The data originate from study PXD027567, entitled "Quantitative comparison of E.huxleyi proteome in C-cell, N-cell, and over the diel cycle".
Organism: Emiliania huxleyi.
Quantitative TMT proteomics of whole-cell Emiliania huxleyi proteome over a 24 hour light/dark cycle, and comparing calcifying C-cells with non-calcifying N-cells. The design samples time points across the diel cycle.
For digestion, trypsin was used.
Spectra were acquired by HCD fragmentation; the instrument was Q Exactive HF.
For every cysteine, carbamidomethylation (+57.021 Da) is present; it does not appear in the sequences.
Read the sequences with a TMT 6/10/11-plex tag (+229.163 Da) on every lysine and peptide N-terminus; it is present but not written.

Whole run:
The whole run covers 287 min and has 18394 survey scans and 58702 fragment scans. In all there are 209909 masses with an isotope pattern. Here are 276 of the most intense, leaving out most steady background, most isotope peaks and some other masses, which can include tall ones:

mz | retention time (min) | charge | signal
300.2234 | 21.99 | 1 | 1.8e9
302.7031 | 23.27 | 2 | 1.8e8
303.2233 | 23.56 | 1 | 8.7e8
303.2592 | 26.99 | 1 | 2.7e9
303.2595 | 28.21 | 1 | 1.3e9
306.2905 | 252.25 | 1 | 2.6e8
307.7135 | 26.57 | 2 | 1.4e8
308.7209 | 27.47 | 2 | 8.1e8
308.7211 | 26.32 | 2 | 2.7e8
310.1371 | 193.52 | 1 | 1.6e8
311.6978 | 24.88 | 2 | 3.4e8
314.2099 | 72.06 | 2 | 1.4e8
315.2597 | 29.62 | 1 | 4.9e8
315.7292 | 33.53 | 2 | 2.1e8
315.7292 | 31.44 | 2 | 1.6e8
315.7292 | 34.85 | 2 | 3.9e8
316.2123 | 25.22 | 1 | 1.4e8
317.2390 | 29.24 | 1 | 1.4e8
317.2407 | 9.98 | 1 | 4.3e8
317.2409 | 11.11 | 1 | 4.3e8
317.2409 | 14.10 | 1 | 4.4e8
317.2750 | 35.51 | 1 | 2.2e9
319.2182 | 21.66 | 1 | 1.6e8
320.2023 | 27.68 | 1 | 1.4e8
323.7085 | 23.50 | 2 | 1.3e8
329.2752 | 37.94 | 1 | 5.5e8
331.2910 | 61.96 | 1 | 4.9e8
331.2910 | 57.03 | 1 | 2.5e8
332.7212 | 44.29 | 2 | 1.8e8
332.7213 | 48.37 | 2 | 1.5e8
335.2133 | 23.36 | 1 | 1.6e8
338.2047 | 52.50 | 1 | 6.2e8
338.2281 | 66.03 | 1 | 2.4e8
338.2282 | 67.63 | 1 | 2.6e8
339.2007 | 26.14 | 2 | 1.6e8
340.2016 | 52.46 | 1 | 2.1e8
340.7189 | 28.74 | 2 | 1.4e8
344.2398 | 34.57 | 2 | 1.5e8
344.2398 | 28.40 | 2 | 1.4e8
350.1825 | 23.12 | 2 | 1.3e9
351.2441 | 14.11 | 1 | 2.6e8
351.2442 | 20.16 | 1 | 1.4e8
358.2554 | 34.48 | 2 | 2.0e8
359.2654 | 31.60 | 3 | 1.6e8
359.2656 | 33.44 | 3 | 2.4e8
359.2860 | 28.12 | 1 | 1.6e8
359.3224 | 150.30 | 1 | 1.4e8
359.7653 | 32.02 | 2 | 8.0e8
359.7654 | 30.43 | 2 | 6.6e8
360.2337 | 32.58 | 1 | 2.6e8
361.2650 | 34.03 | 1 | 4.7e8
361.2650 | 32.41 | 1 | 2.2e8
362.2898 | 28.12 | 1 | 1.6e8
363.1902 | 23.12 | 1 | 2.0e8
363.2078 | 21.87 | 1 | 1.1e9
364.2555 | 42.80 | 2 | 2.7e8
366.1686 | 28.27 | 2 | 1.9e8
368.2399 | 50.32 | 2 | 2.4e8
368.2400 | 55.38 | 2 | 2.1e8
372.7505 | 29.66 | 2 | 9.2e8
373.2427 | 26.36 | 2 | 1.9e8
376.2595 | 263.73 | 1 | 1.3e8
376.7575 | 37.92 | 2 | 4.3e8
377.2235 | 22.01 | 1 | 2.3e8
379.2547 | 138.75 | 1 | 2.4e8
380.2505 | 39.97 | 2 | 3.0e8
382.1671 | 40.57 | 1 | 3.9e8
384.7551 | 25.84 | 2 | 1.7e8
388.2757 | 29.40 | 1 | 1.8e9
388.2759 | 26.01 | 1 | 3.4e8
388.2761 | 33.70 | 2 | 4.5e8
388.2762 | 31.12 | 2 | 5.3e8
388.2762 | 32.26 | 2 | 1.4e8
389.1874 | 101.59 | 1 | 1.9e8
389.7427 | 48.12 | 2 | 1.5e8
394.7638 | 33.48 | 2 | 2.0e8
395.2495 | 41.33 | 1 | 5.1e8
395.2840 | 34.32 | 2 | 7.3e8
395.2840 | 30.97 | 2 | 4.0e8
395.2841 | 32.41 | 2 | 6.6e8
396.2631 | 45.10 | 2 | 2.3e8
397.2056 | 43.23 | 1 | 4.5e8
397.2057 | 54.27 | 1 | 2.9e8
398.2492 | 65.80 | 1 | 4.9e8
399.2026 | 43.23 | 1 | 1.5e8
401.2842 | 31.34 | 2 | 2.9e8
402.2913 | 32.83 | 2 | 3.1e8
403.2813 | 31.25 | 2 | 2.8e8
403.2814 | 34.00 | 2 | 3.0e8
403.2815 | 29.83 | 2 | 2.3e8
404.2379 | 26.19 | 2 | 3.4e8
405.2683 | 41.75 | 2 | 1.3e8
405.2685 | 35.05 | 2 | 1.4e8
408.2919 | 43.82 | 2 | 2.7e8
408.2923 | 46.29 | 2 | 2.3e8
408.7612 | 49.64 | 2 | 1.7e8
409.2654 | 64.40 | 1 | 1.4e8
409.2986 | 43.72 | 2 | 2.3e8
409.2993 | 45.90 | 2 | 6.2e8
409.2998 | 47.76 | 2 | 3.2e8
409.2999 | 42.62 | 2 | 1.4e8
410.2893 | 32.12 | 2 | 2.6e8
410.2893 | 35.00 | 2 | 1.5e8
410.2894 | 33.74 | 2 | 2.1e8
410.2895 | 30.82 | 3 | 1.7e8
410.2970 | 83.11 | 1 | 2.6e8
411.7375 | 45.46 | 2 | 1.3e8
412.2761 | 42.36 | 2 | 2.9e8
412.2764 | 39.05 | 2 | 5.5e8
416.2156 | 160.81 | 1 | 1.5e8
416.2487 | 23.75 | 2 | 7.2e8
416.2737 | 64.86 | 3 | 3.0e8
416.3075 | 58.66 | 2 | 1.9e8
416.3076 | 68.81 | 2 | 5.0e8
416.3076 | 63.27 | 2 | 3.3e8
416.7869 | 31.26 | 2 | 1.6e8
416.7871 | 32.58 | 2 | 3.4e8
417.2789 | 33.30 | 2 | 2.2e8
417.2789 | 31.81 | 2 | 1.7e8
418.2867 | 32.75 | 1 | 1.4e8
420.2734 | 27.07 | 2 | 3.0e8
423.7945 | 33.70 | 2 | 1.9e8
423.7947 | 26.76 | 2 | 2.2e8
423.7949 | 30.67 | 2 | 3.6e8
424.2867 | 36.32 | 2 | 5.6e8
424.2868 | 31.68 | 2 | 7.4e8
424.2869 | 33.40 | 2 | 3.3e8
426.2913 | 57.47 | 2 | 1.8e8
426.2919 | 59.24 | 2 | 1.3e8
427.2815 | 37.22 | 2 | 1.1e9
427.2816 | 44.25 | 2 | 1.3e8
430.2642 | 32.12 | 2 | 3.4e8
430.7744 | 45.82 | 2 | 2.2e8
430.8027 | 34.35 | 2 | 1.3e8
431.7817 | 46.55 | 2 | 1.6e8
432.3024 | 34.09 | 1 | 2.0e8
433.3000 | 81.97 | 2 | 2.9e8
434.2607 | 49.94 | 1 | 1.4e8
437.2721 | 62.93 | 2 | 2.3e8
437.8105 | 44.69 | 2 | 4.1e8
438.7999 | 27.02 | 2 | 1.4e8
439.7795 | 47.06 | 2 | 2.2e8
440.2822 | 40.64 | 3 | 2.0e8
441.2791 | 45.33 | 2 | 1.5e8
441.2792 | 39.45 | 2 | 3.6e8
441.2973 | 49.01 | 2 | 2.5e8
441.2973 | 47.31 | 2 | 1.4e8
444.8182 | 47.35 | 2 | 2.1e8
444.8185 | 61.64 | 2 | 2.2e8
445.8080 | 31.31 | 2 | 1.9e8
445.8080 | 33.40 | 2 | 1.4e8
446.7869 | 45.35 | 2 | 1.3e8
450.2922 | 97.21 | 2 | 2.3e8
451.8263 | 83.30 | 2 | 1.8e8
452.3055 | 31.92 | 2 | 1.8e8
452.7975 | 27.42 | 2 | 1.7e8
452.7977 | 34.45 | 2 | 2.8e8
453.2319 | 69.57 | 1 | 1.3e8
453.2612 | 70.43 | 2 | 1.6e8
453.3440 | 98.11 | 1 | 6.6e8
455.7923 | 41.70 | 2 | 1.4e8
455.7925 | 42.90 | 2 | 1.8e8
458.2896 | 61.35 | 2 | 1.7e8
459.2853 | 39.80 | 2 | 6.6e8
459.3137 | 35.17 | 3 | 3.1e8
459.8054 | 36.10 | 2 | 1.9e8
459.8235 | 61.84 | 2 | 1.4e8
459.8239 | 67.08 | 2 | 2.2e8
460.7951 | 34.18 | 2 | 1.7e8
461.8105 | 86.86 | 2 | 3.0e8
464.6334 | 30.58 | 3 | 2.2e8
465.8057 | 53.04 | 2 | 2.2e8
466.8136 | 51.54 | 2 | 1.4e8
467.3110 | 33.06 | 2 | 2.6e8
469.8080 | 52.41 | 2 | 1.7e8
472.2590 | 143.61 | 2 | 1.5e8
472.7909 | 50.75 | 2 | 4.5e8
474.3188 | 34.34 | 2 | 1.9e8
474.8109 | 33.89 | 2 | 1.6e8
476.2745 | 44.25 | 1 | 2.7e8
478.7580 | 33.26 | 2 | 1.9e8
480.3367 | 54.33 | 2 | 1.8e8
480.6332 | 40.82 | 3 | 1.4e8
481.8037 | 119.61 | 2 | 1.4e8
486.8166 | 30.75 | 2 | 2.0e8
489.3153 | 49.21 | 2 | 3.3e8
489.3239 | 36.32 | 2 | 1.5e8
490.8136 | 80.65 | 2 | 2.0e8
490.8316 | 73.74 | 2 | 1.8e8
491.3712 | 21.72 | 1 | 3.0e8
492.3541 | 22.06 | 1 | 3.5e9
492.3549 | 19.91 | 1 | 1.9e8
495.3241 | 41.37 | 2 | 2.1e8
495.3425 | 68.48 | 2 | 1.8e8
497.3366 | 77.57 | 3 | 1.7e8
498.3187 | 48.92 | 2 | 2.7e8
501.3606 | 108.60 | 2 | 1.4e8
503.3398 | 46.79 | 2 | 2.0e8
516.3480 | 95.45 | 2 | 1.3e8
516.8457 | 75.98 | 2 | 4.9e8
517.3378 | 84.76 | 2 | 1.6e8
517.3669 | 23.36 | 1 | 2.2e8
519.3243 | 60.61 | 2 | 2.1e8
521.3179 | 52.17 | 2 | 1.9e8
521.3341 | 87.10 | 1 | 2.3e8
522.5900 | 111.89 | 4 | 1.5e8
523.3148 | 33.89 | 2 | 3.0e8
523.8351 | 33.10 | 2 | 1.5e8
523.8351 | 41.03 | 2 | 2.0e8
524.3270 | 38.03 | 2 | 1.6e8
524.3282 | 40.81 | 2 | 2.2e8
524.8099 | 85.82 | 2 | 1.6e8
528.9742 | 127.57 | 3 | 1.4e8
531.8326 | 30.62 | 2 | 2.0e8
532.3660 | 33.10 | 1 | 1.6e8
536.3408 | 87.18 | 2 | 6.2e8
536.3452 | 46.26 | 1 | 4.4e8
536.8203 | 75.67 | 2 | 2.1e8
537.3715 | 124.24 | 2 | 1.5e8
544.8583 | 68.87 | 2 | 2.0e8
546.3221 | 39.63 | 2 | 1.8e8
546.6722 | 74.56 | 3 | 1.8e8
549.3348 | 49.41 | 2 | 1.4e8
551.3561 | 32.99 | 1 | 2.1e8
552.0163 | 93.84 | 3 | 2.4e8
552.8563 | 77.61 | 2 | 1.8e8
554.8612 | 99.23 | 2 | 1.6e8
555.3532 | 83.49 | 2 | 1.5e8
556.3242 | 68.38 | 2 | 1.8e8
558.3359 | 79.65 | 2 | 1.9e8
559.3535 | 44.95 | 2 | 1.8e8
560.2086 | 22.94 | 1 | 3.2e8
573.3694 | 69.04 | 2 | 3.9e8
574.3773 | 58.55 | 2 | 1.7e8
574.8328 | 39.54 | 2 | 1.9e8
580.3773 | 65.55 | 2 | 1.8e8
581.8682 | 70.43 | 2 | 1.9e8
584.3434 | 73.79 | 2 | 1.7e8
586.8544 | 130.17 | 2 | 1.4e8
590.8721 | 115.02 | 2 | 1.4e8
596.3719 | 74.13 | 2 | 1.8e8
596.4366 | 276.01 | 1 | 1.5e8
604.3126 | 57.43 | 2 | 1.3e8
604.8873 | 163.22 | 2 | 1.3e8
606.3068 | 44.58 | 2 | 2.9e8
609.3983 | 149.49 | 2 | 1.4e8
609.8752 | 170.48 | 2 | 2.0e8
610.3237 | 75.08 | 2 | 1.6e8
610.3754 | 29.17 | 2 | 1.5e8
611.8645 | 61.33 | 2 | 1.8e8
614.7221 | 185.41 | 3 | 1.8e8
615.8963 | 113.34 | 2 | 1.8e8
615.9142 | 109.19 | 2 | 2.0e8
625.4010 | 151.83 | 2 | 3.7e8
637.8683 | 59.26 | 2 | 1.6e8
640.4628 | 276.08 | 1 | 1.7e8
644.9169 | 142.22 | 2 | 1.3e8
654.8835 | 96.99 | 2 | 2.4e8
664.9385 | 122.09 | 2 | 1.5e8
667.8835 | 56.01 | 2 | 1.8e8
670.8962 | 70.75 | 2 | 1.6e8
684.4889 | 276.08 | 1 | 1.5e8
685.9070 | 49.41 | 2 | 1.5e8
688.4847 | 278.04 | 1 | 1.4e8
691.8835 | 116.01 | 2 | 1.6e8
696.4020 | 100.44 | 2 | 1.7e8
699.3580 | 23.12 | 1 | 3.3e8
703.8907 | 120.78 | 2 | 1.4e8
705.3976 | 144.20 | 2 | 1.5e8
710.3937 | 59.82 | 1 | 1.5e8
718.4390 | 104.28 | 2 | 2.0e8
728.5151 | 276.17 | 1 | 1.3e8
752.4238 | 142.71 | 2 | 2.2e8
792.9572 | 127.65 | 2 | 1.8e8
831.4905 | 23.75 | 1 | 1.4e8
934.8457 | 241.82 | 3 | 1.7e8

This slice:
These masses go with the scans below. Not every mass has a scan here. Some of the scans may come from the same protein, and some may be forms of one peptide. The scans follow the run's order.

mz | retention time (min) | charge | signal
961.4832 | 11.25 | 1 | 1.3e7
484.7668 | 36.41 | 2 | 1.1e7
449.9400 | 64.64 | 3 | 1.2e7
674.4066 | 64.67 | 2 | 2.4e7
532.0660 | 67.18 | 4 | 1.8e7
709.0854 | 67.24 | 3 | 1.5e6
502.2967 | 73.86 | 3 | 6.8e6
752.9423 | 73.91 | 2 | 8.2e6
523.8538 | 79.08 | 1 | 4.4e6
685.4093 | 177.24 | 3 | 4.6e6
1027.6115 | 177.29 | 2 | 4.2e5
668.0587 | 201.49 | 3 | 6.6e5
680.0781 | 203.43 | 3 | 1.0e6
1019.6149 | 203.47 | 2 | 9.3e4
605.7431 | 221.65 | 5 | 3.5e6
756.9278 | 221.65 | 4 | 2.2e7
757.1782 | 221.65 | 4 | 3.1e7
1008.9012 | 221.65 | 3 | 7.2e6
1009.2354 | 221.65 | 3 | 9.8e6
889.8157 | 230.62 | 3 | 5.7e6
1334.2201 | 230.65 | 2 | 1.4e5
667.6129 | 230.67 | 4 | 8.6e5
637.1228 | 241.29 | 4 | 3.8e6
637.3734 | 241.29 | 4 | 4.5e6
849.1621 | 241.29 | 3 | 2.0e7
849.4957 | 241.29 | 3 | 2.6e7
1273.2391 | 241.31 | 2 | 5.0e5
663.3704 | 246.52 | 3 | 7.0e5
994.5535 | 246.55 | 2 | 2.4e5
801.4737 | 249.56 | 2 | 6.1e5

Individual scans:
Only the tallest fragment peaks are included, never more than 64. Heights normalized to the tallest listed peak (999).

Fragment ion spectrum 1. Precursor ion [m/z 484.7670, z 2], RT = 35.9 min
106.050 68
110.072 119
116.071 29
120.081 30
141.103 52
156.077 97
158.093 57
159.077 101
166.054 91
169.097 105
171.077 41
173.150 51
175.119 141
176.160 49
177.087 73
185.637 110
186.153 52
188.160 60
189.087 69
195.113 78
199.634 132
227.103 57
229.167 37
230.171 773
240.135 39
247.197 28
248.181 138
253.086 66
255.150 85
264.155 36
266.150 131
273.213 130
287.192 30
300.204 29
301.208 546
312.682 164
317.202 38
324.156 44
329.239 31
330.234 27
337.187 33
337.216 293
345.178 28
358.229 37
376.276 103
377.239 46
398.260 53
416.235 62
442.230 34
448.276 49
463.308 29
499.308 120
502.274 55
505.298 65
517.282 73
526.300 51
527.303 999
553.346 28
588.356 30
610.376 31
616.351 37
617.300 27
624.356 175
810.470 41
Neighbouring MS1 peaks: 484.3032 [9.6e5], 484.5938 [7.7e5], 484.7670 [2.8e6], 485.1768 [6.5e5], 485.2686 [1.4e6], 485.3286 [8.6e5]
ID: APEPPAAS
Reliability: moderate, 75%
Ions assigned: 106.050: y1, 159.077: y2-H2O, 177.087: y2, 230.171: whole tag, 240.135: int PAA, 266.150: int PPA, 273.213: a1, 301.208: b1, 324.156: int PEP, 337.187: int PPAA, 345.178: y4, 398.260: b2, 442.230: y5, 499.308: a3, 527.303: b3, 624.356: b4

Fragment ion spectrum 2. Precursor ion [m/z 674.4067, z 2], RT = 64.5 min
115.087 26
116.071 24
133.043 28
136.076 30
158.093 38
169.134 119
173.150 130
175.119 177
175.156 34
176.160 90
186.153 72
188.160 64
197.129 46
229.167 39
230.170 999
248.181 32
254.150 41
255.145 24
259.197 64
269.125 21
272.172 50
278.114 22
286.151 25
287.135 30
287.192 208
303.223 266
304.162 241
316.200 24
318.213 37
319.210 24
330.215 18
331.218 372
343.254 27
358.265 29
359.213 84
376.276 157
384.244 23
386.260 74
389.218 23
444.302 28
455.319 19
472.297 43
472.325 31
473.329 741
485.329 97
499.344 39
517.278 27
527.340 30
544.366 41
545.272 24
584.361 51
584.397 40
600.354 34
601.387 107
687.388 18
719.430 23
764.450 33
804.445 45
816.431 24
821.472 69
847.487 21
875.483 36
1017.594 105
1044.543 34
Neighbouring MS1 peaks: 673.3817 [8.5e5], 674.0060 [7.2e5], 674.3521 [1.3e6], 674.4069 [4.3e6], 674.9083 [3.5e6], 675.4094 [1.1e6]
ID: TPVGYGAPK
Reliability: very high, 99%
Ions assigned: 136.076: imm Y, 230.170: whole tag, 254.150: int PVG, 278.114: int GYG, 303.223: a1, 331.218: b1, 358.265: y1-H2O, 376.276: y1, 455.319: y2-H2O, 473.329: y2, 499.344: a3, 527.340: b3, 544.366: y3, 545.272: int PVGYGA, 584.361: b4, 601.387: y4, 764.450: y5, 804.445: b6, 821.472: y6, 847.487: a7, 875.483: b7, 1017.594: y8

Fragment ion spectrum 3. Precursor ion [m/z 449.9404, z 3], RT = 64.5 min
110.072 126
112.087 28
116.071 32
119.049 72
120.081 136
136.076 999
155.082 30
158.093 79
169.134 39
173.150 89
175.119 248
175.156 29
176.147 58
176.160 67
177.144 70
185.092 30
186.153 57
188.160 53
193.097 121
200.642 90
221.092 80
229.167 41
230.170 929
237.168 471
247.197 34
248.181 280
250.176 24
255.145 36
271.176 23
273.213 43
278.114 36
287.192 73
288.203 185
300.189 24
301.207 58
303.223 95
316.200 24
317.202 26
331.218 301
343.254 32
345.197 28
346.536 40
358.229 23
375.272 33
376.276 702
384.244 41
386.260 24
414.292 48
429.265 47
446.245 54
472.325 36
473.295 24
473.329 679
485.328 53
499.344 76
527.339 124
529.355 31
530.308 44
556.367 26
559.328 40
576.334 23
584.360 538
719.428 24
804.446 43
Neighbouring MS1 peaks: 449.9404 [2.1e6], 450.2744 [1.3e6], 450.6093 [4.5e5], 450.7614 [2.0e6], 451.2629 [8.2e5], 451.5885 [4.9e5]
The same neutral mass as scan 2, in a different charge state and at about the same time. Recurring here: scan 2's b1, b3, b4, b6, y1 and y2.
ID: TPVGYGAPK
Reliability: very high, 99%
Ions assigned: 136.076: imm Y, 193.097: int GY-CO, 221.092: int GY, 230.170: whole tag, 237.168: y2²⁺, 278.114: int GYG, 303.223: a1, 331.218: b1, 376.276: y1, 473.329: y2, 499.344: a3, 527.339: b3, 556.367: a4, 584.360: b4, 804.446: b6

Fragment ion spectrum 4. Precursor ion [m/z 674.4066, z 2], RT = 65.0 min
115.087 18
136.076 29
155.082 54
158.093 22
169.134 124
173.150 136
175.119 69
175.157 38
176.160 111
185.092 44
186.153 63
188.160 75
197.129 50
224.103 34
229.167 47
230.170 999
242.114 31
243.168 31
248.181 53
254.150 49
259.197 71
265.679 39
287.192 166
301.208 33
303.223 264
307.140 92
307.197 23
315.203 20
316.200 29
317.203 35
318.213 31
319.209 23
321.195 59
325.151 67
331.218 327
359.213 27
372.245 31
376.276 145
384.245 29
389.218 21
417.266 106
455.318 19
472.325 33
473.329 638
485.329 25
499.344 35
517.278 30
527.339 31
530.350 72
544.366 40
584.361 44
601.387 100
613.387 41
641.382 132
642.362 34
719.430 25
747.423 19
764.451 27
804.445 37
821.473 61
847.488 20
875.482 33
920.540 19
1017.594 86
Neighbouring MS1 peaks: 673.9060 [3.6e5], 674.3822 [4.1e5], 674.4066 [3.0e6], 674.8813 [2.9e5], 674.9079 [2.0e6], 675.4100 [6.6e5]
Same precursor as scan 2. The peaks in common include scan 2's b7, y1, y2, y3, y4, y5, y6 and y8.
ID: TPVGYGAPK
Reliability: very high, 99%
Ions assigned: 136.076: imm Y, 230.170: whole tag, 254.150: int PVG, 303.223: a1, 331.218: b1, 376.276: y1, 455.318: y2-H2O, 473.329: y2, 499.344: a3, 527.339: b3, 544.366: y3, 584.361: b4, 601.387: y4, 719.430: a5, 747.423: b5, 764.451: y5, 804.445: b6, 821.473: y6, 847.488: a7, 875.482: b7, 920.540: y7, 1017.594: y8

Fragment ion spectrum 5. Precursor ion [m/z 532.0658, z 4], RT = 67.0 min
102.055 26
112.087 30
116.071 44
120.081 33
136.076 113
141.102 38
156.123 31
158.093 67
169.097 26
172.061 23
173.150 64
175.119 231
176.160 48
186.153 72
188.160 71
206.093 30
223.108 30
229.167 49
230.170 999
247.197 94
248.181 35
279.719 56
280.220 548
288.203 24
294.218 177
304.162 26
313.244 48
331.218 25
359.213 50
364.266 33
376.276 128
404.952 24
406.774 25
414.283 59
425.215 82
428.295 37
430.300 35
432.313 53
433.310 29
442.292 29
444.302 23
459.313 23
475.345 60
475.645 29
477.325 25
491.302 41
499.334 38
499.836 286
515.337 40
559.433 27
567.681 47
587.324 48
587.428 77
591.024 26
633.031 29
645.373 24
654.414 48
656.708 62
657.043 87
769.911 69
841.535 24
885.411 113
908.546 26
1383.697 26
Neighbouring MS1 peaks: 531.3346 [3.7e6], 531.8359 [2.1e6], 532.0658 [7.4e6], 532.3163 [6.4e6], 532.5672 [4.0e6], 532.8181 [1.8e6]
ID: KPAGAKPSFESYR
Reliability: very high, 99%
Ions assigned: 102.055: imm E, 112.087: imm R-NH3, 120.081: imm F, 136.076: imm Y, 158.093: y1-NH3, 175.119: y1, 230.170: whole tag, 294.218: b1²⁺, 406.774: b4²⁺, 414.283: b6³⁺, 425.215: y3, 442.292: b5²⁺, 475.645: b8³⁺, 559.433: a1, 567.681: b10³⁺, 587.428: b1, 654.414: int PAGAK, 769.911: y12²⁺, 885.411: y7

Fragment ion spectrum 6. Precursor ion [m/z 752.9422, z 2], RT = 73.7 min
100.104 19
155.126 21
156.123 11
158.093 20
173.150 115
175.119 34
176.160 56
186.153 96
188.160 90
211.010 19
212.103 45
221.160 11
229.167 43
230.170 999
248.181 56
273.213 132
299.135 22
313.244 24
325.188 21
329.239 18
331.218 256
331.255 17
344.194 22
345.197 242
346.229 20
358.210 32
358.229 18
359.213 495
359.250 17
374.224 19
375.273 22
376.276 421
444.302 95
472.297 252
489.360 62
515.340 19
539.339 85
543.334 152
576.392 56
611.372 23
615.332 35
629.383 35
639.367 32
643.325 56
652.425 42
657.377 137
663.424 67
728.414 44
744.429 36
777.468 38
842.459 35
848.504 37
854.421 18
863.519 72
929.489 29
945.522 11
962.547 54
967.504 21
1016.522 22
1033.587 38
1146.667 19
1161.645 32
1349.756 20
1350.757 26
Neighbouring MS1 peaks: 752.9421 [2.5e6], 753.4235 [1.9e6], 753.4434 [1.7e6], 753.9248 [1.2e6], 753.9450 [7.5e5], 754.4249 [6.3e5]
ID: ELANANSSLK
Reliability: very high, 99%
Ions assigned: 230.170: whole tag, 331.218: a1, 359.213: b1, 359.250: y1-NH3, 376.276: y1, 444.302: a2, 472.297: b2, 489.360: y2, 515.340: a3, 543.334: b3, 576.392: y3, 629.383: a4, 639.367: b4-H2O, 657.377: b4, 663.424: y4, 728.414: b5, 744.429: p-NH3²⁺, 777.468: y5, 842.459: b6, 848.504: y6, 929.489: b7, 945.522: y7-NH3, 962.547: y7, 1016.522: b8, 1033.587: y8, 1146.667: y9

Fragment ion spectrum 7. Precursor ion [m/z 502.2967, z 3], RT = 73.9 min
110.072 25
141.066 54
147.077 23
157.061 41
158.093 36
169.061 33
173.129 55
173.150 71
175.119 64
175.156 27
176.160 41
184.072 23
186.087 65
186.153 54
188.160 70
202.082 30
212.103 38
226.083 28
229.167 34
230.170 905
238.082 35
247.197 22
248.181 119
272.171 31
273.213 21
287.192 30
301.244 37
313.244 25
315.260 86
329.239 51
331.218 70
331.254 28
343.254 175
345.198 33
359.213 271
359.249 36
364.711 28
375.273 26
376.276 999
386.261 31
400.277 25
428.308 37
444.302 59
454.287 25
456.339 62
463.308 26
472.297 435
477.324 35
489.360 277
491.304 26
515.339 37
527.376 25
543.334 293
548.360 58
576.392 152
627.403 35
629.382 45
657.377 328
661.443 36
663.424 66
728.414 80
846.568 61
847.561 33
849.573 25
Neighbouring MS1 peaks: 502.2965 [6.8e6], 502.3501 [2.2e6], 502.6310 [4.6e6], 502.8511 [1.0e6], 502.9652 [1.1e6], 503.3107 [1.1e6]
The same neutral mass as scan 6, at another charge and at about the same time. The peaks in common include scan 6's b2, b3, b4, b5, y1, y2, y3 and y4.
ID: ELANANSSLK
Reliability: very high, 99%
Ions assigned: 158.093: int AN-CO, 184.072: int NS-H2O, 186.087: int AN, 202.082: int NS, 230.170: whole tag, 331.218: a1, 345.198: y8³⁺, 359.213: b1, 359.249: y1-NH3, 376.276: y1, 444.302: a2, 454.287: b2-H2O, 472.297: b2, 489.360: y2, 515.339: a3, 543.334: b3, 576.392: y3, 629.382: a4, 657.377: b4, 663.424: y4, 728.414: b5

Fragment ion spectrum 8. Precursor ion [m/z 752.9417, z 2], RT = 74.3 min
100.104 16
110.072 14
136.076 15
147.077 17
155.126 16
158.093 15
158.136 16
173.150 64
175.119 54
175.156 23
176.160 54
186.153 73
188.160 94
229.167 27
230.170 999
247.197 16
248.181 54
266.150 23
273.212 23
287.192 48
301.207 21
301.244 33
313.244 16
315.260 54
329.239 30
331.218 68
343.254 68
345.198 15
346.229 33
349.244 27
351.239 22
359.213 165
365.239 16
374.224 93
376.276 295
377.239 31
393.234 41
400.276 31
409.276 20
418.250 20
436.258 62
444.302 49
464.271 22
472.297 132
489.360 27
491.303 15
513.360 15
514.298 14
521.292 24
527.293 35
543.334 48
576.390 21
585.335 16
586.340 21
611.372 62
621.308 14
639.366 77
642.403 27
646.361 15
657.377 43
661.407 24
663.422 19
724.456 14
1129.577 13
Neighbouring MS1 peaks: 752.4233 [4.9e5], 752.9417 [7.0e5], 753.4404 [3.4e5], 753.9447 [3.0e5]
Same neutral mass as scan 7, in a different charge state and at about the same time. Recurring here: scan 7's b1, b2, b3, b4, y1, y2, y3 and y4.
ID: ELANANSSLK
Reliability: very high, 99%
Ions assigned: 230.170: whole tag, 331.218: a1, 359.213: b1, 376.276: y1, 444.302: a2, 472.297: b2, 489.360: y2, 543.334: b3, 576.390: y3, 639.366: b4-H2O, 657.377: b4, 663.422: y4

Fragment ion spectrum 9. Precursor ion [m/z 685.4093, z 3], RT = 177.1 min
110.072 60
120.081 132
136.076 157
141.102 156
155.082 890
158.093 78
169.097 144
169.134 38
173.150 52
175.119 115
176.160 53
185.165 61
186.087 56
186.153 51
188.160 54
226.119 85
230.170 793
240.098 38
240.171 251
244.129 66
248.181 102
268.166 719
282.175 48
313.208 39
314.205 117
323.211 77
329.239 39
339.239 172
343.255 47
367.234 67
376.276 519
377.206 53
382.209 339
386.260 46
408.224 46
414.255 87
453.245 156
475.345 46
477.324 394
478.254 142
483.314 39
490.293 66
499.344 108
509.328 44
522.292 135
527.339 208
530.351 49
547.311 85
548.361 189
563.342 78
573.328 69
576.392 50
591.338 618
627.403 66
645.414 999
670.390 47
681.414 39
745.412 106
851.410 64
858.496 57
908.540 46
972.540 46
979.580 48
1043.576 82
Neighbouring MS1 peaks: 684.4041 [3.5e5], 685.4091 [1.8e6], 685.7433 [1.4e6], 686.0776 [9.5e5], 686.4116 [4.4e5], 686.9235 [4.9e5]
ID: M[+15.9949]TIPGLNAPGLVPATK
Reliability: very high, 99%
Ions assigned: 226.119: int APG, 230.170: whole tag, 268.166: int IPG, 314.205: y4-H2O²⁺, 323.211: y4²⁺, 367.234: int PGLV, 376.276: y1, 377.206: b1, 382.209: int PGLN, 414.255: b2-CH4SO, 453.245: int PGLNA, 477.324: y2, 478.254: b2, 527.339: b3-CH4SO, 530.351: y3-H2O, 548.361: y3, 563.342: a3, 573.328: b3-H2O, 591.338: b3, 627.403: y4-H2O, 645.414: y4, 681.414: b5-CH4SO, 745.412: b5, 858.496: b6, 908.540: b7-CH4SO, 972.540: b7, 979.580: b8-CH4SO, 1043.576: b8

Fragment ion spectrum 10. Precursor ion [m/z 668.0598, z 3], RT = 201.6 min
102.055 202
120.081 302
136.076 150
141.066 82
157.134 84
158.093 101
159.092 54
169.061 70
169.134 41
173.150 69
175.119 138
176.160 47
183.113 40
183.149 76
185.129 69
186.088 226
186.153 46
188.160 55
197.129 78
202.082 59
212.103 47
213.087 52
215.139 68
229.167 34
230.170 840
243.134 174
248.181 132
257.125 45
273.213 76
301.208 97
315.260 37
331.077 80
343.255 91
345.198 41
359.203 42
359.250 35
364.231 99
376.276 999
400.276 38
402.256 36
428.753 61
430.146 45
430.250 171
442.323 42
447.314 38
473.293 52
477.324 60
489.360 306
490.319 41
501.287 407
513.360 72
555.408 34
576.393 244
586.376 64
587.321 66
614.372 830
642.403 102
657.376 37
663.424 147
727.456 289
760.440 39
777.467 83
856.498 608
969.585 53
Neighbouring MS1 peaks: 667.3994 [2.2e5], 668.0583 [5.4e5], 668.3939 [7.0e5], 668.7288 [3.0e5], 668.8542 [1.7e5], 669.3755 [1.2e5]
Against scan 6, this peptide measures about 497.29 Da heavier. Shared peaks include that scan's y1, y2, y3, y4 and y5. Moved by the same mass: that scan's b1 to 856.498 (b6 here), b2 to 969.585 (b7 here).
ID: AEALLELANANSSLK
Reliability: very high, 99%
Ions assigned: 102.055: imm E, 157.134: int AL-CO, 158.093: int AN-CO, 185.129: int AL, 186.088: int AN, 202.082: int NS, 215.139: int LE-CO, 230.170: whole tag, 243.134: int LE, 257.125: int ANA, 273.213: a1, 301.208: b1, 359.250: y1-NH3, 376.276: y1, 402.256: a2, 430.250: b2, 473.293: a3, 489.360: y2, 501.287: b3, 576.393: y3, 586.376: a4, 614.372: b4, 663.424: y4, 727.456: b5, 760.440: y5-NH3, 777.467: y5, 856.498: b6, 969.585: b7

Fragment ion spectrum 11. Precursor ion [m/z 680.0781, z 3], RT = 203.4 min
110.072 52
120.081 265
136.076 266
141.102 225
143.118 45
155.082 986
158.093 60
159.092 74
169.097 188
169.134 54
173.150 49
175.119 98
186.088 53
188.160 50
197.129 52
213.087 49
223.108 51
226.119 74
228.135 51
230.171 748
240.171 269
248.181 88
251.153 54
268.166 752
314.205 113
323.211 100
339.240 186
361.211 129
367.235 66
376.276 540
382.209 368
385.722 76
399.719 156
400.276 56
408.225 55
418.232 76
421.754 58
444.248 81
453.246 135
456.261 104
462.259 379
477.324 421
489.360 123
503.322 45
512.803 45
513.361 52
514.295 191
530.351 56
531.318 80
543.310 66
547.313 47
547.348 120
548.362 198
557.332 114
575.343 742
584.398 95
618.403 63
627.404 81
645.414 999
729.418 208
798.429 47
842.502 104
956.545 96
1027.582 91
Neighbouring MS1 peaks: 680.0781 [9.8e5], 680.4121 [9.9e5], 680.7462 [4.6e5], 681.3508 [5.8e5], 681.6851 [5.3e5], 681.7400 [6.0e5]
Against scan 9, the neutral mass is about 15.99 Da lighter. Shared peaks include that scan's y1, y2, y3, y4 and y4²⁺. Moved by the same mass: that scan's b1 to 361.211, b2 to 462.259, b3 to 575.343, b5 to 729.418, b6 to 842.502.
ID: MTIPGLNAPGLVPATK
Reliability: very high, 99%
Ions assigned: 141.102: int AP-CO, 155.082: int PG, 158.093: int NA-CO, 169.097: int AP, 169.134: int VP-CO, 186.088: int NA, 197.129: int VP, 226.119: int APG, 228.135: int LN, 230.171: whole tag, 268.166: int IPG, 314.205: y4-H2O²⁺, 323.211: y4²⁺, 361.211: b1, 367.235: int PGLV, 376.276: y1, 382.209: int PGLN, 444.248: b2-H2O, 453.246: int PGLNA, 462.259: b2, 477.324: y2, 530.351: y3-H2O, 547.348: a3, 548.362: y3, 557.332: b3-H2O, 575.343: b3, 627.404: y4-H2O, 645.414: y4, 729.418: b5, 842.502: b6, 956.545: b7, 1027.582: b8

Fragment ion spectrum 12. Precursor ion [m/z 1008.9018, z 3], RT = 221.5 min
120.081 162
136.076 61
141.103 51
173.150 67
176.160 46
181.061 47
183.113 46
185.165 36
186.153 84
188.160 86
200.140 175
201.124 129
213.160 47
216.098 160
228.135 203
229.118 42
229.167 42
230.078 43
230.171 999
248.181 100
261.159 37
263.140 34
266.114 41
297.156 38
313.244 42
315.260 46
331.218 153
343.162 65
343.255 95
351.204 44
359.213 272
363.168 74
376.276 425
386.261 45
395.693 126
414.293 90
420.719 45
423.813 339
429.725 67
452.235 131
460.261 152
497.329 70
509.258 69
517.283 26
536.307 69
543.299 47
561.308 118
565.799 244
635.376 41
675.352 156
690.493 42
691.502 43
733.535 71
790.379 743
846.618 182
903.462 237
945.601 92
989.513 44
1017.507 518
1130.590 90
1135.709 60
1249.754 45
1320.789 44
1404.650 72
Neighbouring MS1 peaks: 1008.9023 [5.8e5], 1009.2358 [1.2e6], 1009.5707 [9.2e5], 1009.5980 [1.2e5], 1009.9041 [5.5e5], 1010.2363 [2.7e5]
ID: ETTNDINIVSQFLANSSDLKK
Reliability: very high, 99%
Ions assigned: 120.081: imm F, 185.165: int IV-CO, 200.140: int IN-CO, 201.124: int DI-CO, 213.160: int IV, 216.098: int TN, 228.135: int IN, 229.118: int DI, 230.078: int ND, 230.171: whole tag, 261.159: int FL, 331.218: a1, 343.162: int NDI, 359.213: b1, 363.168: int SQF, 376.276: y1, 423.813: y3²⁺, 460.261: b2, 543.299: b3-H2O, 561.308: b3, 675.352: b4, 733.535: y2, 790.379: b5, 846.618: y3, 903.462: b6, 989.513: a7, 1017.507: b7, 1130.590: b8, 1135.709: y6, 1249.754: y7, 1320.789: y8

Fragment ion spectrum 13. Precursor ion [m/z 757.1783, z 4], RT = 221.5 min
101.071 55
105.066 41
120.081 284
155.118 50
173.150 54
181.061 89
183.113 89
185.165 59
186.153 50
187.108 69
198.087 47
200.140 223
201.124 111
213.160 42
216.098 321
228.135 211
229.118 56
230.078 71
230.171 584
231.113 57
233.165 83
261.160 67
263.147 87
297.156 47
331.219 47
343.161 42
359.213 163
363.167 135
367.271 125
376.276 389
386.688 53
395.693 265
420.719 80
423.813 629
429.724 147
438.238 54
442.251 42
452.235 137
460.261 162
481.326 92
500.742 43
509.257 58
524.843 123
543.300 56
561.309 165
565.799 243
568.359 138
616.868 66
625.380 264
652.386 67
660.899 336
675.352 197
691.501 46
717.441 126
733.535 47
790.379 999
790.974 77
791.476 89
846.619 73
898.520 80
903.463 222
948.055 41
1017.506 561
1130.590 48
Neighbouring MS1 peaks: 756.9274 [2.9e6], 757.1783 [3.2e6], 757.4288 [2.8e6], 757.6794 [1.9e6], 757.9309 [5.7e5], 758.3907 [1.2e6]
ID: ETTNDINIVSQFLANSSDLKK isolated at M+1
Reliability: very high, 99%
Ions assigned: 101.071: imm Q, 120.081: imm F, 185.165: int IV-CO, 187.108: int VS, 198.087: int TN-H2O, 200.140: int IN-CO, 201.124: int DI-CO, 213.160: int IV, 216.098: int TN, 228.135: int IN, 229.118: int DI, 230.078: int ND, 230.171: whole tag, 233.165: int FL-CO, 261.160: int FL, 331.219: a1, 343.161: int NDI, 359.213: b1, 363.167: int SQF, 367.271: y2²⁺, 376.276: y1, 423.813: y3²⁺, 442.251: b2-H2O, 460.261: b2, 481.326: y4²⁺, 524.843: y5²⁺, 543.300: b3-H2O, 561.309: b3, 568.359: y6²⁺, 616.868: y7-NH3²⁺, 625.380: y7²⁺, 652.386: y8-NH3²⁺, 660.899: y8²⁺, 675.352: b4, 717.441: y9²⁺, 733.535: y2, 790.379: b5, 790.974: y10²⁺, 791.476: y10²⁺+i, 846.619: y3, 898.520: y12²⁺, 903.463: b6, 948.055: y13²⁺, 1017.506: b7, 1130.590: b8

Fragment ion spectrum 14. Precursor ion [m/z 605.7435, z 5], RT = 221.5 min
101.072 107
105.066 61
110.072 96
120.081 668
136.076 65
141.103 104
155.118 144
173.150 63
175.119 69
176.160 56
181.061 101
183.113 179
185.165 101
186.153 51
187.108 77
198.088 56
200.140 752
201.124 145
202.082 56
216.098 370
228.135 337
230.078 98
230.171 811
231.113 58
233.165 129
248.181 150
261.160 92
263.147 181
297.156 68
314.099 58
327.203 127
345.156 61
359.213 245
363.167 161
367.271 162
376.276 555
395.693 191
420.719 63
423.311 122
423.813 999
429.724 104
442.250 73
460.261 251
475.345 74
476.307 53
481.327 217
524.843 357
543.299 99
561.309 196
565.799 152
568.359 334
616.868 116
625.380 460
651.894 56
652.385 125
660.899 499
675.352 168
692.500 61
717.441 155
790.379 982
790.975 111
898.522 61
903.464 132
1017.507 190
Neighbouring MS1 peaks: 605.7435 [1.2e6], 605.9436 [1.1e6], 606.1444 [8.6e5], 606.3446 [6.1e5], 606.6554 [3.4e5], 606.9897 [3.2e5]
Same neutral mass as scan 12, in a different charge state and at about the same time. Shared peaks include scan 12's b2, b3, b4, b5, b6, b7, y1 and y3²⁺.
ID: ETTNDINIVSQFLANSSDLKK
Reliability: very high, 99%
Ions assigned: 101.072: imm Q, 120.081: imm F, 187.108: int VS, 198.088: int TN-H2O, 200.140: int IN-CO, 202.082: int NS, 216.098: int TN, 228.135: int IN, 230.078: int ND, 230.171: whole tag, 233.165: int FL-CO, 261.160: int FL, 327.203: int NIV, 345.156: int SQF-H2O, 359.213: b1, 363.167: int SQF, 367.271: y2²⁺, 376.276: y1, 423.813: y3²⁺, 442.250: b2-H2O, 460.261: b2, 481.327: y4²⁺, 524.843: y5²⁺, 543.299: b3-H2O, 561.309: b3, 568.359: y6²⁺, 616.868: y7-NH3²⁺, 625.380: y7²⁺, 651.894: y8-H2O²⁺, 652.385: y8-NH3²⁺, 660.899: y8²⁺, 675.352: b4, 717.441: y9²⁺, 790.379: b5, 790.975: y10²⁺, 898.522: y12²⁺, 903.464: b6, 1017.507: b7

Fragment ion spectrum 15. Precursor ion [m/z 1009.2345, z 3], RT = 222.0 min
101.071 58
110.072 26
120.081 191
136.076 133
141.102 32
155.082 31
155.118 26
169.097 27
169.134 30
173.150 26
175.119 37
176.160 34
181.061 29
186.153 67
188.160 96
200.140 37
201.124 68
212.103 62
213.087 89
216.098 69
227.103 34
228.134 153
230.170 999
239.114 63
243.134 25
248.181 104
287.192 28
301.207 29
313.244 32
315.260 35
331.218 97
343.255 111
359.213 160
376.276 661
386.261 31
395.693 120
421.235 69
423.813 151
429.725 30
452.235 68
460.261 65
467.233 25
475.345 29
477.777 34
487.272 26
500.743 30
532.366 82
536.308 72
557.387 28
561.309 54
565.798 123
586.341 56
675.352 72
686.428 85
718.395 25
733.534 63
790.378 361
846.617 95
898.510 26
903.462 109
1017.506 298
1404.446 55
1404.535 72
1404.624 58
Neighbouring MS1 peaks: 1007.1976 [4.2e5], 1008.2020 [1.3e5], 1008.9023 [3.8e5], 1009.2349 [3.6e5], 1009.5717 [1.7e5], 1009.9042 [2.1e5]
ID: ETTNDINIVSQFLANSSDLKK isolated at M+1
Reliability: very high, 99%
Ions assigned: 101.071: imm Q, 120.081: imm F, 230.170: whole tag, 331.218: a1, 359.213: b1, 376.276: y1, 423.813: y3²⁺, 460.261: b2, 561.309: b3, 675.352: b4, 733.534: y2, 790.378: b5, 846.617: y3, 903.462: b6, 1017.506: b7

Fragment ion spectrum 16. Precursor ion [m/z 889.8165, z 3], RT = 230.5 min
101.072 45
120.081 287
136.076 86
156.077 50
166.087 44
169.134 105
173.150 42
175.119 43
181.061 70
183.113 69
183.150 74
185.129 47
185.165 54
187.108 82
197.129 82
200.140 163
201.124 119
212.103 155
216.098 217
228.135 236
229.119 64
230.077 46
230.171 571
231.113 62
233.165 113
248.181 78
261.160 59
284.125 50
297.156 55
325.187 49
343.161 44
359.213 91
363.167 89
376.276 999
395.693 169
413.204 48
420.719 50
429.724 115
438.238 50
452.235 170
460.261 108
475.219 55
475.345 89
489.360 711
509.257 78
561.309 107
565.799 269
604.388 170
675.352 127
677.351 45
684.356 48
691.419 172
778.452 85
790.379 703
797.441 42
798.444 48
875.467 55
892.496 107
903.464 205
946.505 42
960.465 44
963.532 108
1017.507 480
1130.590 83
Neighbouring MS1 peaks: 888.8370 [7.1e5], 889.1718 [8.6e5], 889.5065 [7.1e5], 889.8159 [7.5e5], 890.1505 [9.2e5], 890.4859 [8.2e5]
Relative to scan 14, the neutral mass is about 357.25 Da lighter. Shared peaks include scan 14's b1, b2, b3, b4, b5, b6, b7 and y1.
ID: ETTNDINIVSQFLANSSDLK
Reliability: very high, 99%
Ions assigned: 101.072: imm Q, 120.081: imm F, 185.129: int LA, 187.108: int VS, 200.140: int IN-CO, 201.124: int DI-CO, 216.098: int TN, 228.135: int IN, 229.119: int DI, 230.077: int ND, 230.171: whole tag, 233.165: int FL-CO, 261.160: int FL, 343.161: int NDI, 359.213: b1, 363.167: int SQF, 376.276: y1, 438.238: y6-NH3²⁺, 460.261: b2, 489.360: y2, 561.309: b3, 604.388: y3, 675.352: b4, 691.419: y4, 778.452: y5, 790.379: b5, 875.467: y6-NH3, 892.496: y6, 903.464: b6, 946.505: y7-NH3, 963.532: y7, 1017.507: b7, 1130.590: b8

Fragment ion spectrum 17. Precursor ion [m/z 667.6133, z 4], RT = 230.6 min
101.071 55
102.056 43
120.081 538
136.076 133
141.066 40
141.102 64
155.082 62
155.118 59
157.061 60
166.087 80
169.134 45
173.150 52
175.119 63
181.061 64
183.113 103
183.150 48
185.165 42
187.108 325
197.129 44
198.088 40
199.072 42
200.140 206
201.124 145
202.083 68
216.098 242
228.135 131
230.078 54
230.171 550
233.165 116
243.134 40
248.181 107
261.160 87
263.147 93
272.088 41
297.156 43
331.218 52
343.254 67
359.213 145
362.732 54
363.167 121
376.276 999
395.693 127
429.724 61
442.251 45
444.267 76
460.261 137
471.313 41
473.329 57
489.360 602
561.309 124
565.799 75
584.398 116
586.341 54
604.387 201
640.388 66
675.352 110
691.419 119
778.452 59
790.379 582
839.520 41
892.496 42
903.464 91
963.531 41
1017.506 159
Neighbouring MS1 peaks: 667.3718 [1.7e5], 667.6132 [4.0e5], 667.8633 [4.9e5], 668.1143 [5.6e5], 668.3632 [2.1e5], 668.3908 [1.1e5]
The same neutral mass as scan 16, at another charge and at about the same time. Recurring here: that scan's b7, y1, y2, y3, y4, y5, y6 and y7.
ID: ETTNDINIVSQFLANSSDLK
Reliability: very high, 99%
Ions assigned: 101.071: imm Q, 102.056: imm E, 120.081: imm F, 187.108: int VS, 198.088: int TN-H2O, 200.140: int IN-CO, 202.083: int NS, 216.098: int TN, 228.135: int IN, 230.078: int ND, 230.171: whole tag, 233.165: int FL-CO, 261.160: int FL, 331.218: a1, 359.213: b1, 363.167: int SQF, 376.276: y1, 442.251: b2-H2O, 460.261: b2, 489.360: y2, 561.309: b3, 604.387: y3, 675.352: b4, 691.419: y4, 778.452: y5, 790.379: b5, 892.496: y6, 903.464: b6, 963.531: y7, 1017.506: b7

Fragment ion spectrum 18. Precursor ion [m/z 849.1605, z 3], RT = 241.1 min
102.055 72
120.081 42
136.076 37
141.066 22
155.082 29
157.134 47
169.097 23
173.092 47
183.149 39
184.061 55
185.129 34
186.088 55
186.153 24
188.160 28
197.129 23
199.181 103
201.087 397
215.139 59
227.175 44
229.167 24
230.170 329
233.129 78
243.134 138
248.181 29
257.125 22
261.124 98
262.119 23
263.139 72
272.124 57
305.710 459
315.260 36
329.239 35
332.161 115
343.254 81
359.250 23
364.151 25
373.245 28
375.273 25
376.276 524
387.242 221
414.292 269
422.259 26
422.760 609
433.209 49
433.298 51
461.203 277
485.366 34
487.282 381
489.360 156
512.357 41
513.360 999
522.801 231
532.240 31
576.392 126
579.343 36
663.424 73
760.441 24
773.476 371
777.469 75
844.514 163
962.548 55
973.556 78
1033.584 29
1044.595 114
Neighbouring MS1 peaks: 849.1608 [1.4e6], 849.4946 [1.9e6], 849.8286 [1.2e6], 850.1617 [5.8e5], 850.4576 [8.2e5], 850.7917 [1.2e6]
Relative to scan 10, the neutral mass is about 543.30 Da heavier. Shared peaks include that scan's y1, y2, y3, y4 and y5. Moved by the same mass: that scan's b1 to 844.514 (b6 here), b2 to 973.556 (b7 here), b3 to 1044.595 (b8 here).
ID: IAVPYAEALLELANANSSLK
Reliability: very high, 99%
Ions assigned: 102.055: imm E, 136.076: imm Y, 157.134: int AL-CO, 173.092: int AE-CO, 185.129: int AL, 186.088: int AN, 197.129: int VP, 199.181: int LL-CO, 201.087: int AE, 215.139: int LE-CO, 227.175: int LL, 230.170: whole tag, 233.129: int PY-CO, 243.134: int LE, 257.125: int ANA, 261.124: int PY, 272.124: int AEA, 315.260: a1, 332.161: int PYA, 343.254: b1, 359.250: y1-NH3, 364.151: int YAE, 376.276: y1, 414.292: b2, 461.203: int PYAE, 485.366: a3, 489.360: y2, 513.360: b3, 532.240: int PYAEA, 576.392: y3, 663.424: y4, 760.441: y5-NH3, 773.476: b5, 777.469: y5, 844.514: b6, 962.548: y7, 973.556: b7, 1033.584: y8, 1044.595: b8

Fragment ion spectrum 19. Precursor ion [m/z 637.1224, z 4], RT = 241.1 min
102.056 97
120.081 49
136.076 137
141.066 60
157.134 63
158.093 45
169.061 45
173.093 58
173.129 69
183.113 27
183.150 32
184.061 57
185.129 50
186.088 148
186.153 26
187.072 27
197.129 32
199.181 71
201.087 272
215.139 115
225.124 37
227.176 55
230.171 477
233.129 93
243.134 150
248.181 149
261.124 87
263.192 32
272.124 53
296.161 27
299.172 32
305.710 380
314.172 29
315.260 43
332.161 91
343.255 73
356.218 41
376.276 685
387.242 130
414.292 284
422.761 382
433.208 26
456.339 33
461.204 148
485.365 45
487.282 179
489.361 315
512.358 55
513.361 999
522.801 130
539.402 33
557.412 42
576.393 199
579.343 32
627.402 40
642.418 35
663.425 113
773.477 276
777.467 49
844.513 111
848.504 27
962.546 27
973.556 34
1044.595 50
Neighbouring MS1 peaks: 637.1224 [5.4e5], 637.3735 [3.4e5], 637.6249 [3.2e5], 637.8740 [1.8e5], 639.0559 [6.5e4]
The same neutral mass as scan 18, at another charge and at about the same time. Shared peaks include that scan's b7, b8, y1, y2, y3, y4, y5 and y7.
ID: IAVPYAEALLELANANSSLK
Reliability: very high, 99%
Ions assigned: 102.056: imm E, 136.076: imm Y, 157.134: int AL-CO, 158.093: int AN-CO, 173.093: int AE-CO, 185.129: int AL, 186.088: int AN, 197.129: int VP, 199.181: int LL-CO, 201.087: int AE, 215.139: int LE-CO, 225.124: int LE-H2O, 227.176: int LL, 230.171: whole tag, 233.129: int PY-CO, 243.134: int LE, 261.124: int PY, 272.124: int AEA, 296.161: int EAL-H2O, 299.172: int LAN, 314.172: int EAL, 315.260: a1, 332.161: int PYA, 343.255: b1, 356.218: int LLE, 376.276: y1, 414.292: b2, 461.204: int PYAE, 485.365: a3, 489.361: y2, 513.361: b3, 576.393: y3, 663.425: y4, 773.477: b5, 777.467: y5, 844.513: b6, 848.504: y6, 962.546: y7, 973.556: b7, 1044.595: b8

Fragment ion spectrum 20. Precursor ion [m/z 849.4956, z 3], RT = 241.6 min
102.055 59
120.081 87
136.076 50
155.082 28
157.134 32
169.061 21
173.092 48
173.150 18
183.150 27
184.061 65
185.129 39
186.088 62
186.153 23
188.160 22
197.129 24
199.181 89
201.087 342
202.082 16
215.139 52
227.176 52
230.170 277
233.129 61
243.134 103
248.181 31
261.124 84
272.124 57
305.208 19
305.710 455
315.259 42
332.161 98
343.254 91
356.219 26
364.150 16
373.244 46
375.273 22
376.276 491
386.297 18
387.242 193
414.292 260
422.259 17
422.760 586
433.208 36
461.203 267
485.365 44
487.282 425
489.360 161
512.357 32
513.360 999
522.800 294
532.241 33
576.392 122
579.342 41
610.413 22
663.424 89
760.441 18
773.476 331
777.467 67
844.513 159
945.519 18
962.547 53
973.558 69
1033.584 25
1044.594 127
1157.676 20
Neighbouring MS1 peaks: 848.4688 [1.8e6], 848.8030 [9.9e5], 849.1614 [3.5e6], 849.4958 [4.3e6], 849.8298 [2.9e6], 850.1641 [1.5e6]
ID: IAVPYAEALLELANANSSLK isolated at M+1
Reliability: very high, 99%
Ions assigned: 102.055: imm E, 136.076: imm Y, 157.134: int AL-CO, 173.092: int AE-CO, 185.129: int AL, 186.088: int AN, 197.129: int VP, 199.181: int LL-CO, 201.087: int AE, 202.082: int NS, 215.139: int LE-CO, 227.176: int LL, 230.170: whole tag, 233.129: int PY-CO, 243.134: int LE, 261.124: int PY, 272.124: int AEA, 315.259: a1, 332.161: int PYA, 343.254: b1, 356.219: int LLE, 364.150: int YAE, 376.276: y1, 386.297: a2, 414.292: b2, 461.203: int PYAE, 485.365: a3, 489.360: y2, 513.360: b3, 532.241: int PYAEA, 576.392: y3, 610.413: b4, 663.424: y4, 760.441: y5-NH3, 773.476: b5, 777.467: y5, 844.513: b6, 945.519: y7-NH3, 962.547: y7, 973.558: b7, 1033.584: y8, 1044.594: b8, 1157.676: b9

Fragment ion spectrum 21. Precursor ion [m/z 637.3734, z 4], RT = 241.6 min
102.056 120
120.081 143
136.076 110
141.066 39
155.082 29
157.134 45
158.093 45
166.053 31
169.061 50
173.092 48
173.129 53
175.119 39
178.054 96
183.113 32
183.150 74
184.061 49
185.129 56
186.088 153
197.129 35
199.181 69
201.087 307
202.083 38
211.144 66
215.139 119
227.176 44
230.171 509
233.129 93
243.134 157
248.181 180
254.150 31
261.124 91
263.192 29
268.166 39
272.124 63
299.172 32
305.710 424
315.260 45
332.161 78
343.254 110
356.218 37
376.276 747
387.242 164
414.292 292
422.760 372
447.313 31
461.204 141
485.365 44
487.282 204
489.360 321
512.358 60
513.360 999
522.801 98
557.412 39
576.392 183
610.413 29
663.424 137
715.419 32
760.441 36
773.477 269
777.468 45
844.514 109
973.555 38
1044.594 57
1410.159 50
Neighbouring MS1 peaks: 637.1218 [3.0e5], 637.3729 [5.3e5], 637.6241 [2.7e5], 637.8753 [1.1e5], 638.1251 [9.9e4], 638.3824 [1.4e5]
ID: IAVPYAEALLELANANSSLK isolated at M+1
Reliability: very high, 99%
Ions assigned: 102.056: imm E, 136.076: imm Y, 157.134: int AL-CO, 158.093: int AN-CO, 173.092: int AE-CO, 185.129: int AL, 186.088: int AN, 197.129: int VP, 199.181: int LL-CO, 201.087: int AE, 202.083: int NS, 215.139: int LE-CO, 227.176: int LL, 230.171: whole tag, 233.129: int PY-CO, 243.134: int LE, 261.124: int PY, 268.166: int AVP, 272.124: int AEA, 299.172: int LAN, 315.260: a1, 332.161: int PYA, 343.254: b1, 356.218: int LLE, 376.276: y1, 414.292: b2, 461.204: int PYAE, 485.365: a3, 489.360: y2, 513.360: b3, 576.392: y3, 610.413: b4, 663.424: y4, 760.441: y5-NH3, 773.477: b5, 777.468: y5, 844.514: b6, 973.555: b7, 1044.594: b8

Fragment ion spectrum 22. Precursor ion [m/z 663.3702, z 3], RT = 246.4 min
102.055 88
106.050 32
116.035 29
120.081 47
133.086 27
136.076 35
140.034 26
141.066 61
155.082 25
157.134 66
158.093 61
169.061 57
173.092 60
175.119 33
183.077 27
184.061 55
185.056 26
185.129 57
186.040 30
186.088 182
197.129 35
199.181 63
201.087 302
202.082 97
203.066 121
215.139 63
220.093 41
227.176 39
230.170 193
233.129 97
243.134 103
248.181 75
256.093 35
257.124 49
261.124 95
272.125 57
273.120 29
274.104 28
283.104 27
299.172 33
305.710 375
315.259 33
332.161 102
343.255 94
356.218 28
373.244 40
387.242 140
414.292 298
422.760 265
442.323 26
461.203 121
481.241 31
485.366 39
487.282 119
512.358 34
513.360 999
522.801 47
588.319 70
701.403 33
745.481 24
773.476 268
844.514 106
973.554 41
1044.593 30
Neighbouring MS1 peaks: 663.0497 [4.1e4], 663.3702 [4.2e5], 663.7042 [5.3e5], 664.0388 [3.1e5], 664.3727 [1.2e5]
Compared with scan 18, the neutral mass is about 557.37 Da lighter. Recurring here: that scan's b1, b2, b3, b5, b6, b7 and b8. Shifted by that mass: scan 18's y4 to 106.050 (y1 here), y5 to 220.093 (y2 here).
ID: IAVPYAEALLELANANS
Reliability: very high, 99%
Ions assigned: 102.055: imm E, 106.050: y1, 136.076: imm Y, 202.082: y2-H2O, 203.066: y2-NH3, 220.093: y2, 230.170: whole tag, 257.124: int ANA, 272.125: int AEA, 273.120: y3-H2O, 274.104: y3-NH3, 299.172: int LAN, 315.259: a1, 332.161: int PYA, 343.255: b1, 356.218: int LLE, 414.292: b2, 461.203: int PYAE, 485.366: a3, 513.360: b3, 745.481: a5, 773.476: b5, 844.514: b6, 973.554: b7, 1044.593: b8

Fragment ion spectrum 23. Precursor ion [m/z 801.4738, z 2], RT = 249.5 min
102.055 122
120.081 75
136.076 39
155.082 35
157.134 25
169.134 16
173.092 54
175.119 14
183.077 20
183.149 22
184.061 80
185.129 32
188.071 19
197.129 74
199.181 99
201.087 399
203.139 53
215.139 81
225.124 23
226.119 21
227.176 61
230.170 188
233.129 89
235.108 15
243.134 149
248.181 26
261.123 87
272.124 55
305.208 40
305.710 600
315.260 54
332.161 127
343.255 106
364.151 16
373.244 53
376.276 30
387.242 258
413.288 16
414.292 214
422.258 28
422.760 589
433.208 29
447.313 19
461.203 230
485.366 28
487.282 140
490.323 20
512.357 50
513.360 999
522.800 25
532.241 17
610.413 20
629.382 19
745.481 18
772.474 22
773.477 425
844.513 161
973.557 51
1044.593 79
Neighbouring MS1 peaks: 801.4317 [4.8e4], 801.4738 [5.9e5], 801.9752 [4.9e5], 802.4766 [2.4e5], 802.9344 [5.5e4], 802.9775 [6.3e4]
Against scan 22, this peptide measures about 386.16 Da lighter. Recurring here: scan 22's b1, b2, b3, b5, b6, b7 and b8.
ID: IAVPYAEALLELA
Reliability: very high, 99%
Ions assigned: 102.055: imm E, 136.076: imm Y, 185.129: y2-H2O, 203.139: y2, 230.170: whole tag, 272.124: int AEA, 315.260: a1, 332.161: int PYA, 343.255: b1, 364.151: int YAE, 414.292: b2, 461.203: int PYAE, 485.366: a3, 513.360: b3, 532.241: int PYAEA, 610.413: b4, 629.382: y6, 745.481: a5, 773.477: b5, 844.513: b6, 973.557: b7, 1044.593: b8

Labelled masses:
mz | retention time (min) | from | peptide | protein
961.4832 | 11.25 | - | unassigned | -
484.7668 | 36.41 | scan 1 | APEPPAAS (uncertain) | Uncharacterized protein (R1DLA7), if the peptide is right
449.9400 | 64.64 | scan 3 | TPVGYGAPK | Uncharacterized protein (R1DLA7)
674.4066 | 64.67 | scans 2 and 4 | TPVGYGAPK | Uncharacterized protein (R1DLA7)
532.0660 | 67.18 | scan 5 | KPAGAKPSFESYR | Uncharacterized protein (R1DLA7)
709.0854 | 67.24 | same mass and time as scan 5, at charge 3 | KPAGAKPSFESYR | Uncharacterized protein (R1DLA7)
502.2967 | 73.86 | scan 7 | ELANANSSLK | atpD
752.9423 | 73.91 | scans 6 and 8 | ELANANSSLK | atpD
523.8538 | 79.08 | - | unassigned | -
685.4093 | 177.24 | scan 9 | M[+15.9949]TIPGLNAPGLVPATK | Uncharacterized protein (R1DLA7)
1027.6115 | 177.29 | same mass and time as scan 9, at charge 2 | M[+15.9949]TIPGLNAPGLVPATK | Uncharacterized protein (R1DLA7)
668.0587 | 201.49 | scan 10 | AEALLELANANSSLK | atpD
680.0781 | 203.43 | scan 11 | MTIPGLNAPGLVPATK | Uncharacterized protein (R1DLA7)
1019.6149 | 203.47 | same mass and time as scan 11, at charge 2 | MTIPGLNAPGLVPATK | Uncharacterized protein (R1DLA7)
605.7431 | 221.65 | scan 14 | ETTNDINIVSQFLANSSDLKK | atpD
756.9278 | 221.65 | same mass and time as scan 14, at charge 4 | ETTNDINIVSQFLANSSDLKK | atpD
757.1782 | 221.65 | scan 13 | ETTNDINIVSQFLANSSDLKK isolated at M+1 | atpD
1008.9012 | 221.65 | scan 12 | ETTNDINIVSQFLANSSDLKK | atpD
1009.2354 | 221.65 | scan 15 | ETTNDINIVSQFLANSSDLKK isolated at M+1 | atpD
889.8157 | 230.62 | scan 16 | ETTNDINIVSQFLANSSDLK | atpD
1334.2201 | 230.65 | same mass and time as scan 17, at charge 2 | ETTNDINIVSQFLANSSDLK | atpD
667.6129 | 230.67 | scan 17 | ETTNDINIVSQFLANSSDLK | atpD
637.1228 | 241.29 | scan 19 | IAVPYAEALLELANANSSLK | atpD
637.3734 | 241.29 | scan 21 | IAVPYAEALLELANANSSLK isolated at M+1 | atpD
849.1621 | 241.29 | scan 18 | IAVPYAEALLELANANSSLK | atpD
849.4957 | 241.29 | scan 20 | IAVPYAEALLELANANSSLK isolated at M+1 | atpD
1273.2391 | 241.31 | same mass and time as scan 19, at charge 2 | IAVPYAEALLELANANSSLK | atpD
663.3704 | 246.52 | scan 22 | IAVPYAEALLELANANS | atpD
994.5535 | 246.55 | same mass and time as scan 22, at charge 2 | IAVPYAEALLELANANS | atpD
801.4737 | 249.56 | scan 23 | IAVPYAEALLELA | atpD

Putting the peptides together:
- Scans 2, 3, 4, 5, 9 and 11: 3 peptides of Uncharacterized protein (EMIHUDRAFT_440649, R1DLA7). These scans cover residues 53-81 and 107-115 of its 123 residues. Scan 1 may belong here too.
- Scans 6, 7, 8, 10, 12, 13, 14, 15, 16, 17, 18, 19, 20, 21, 22 and 23: 7 peptides of ATP synthase subunit delta, chloroplastic (atpD, Q4G398). These scans cover residues 6-46 of its 180 residues.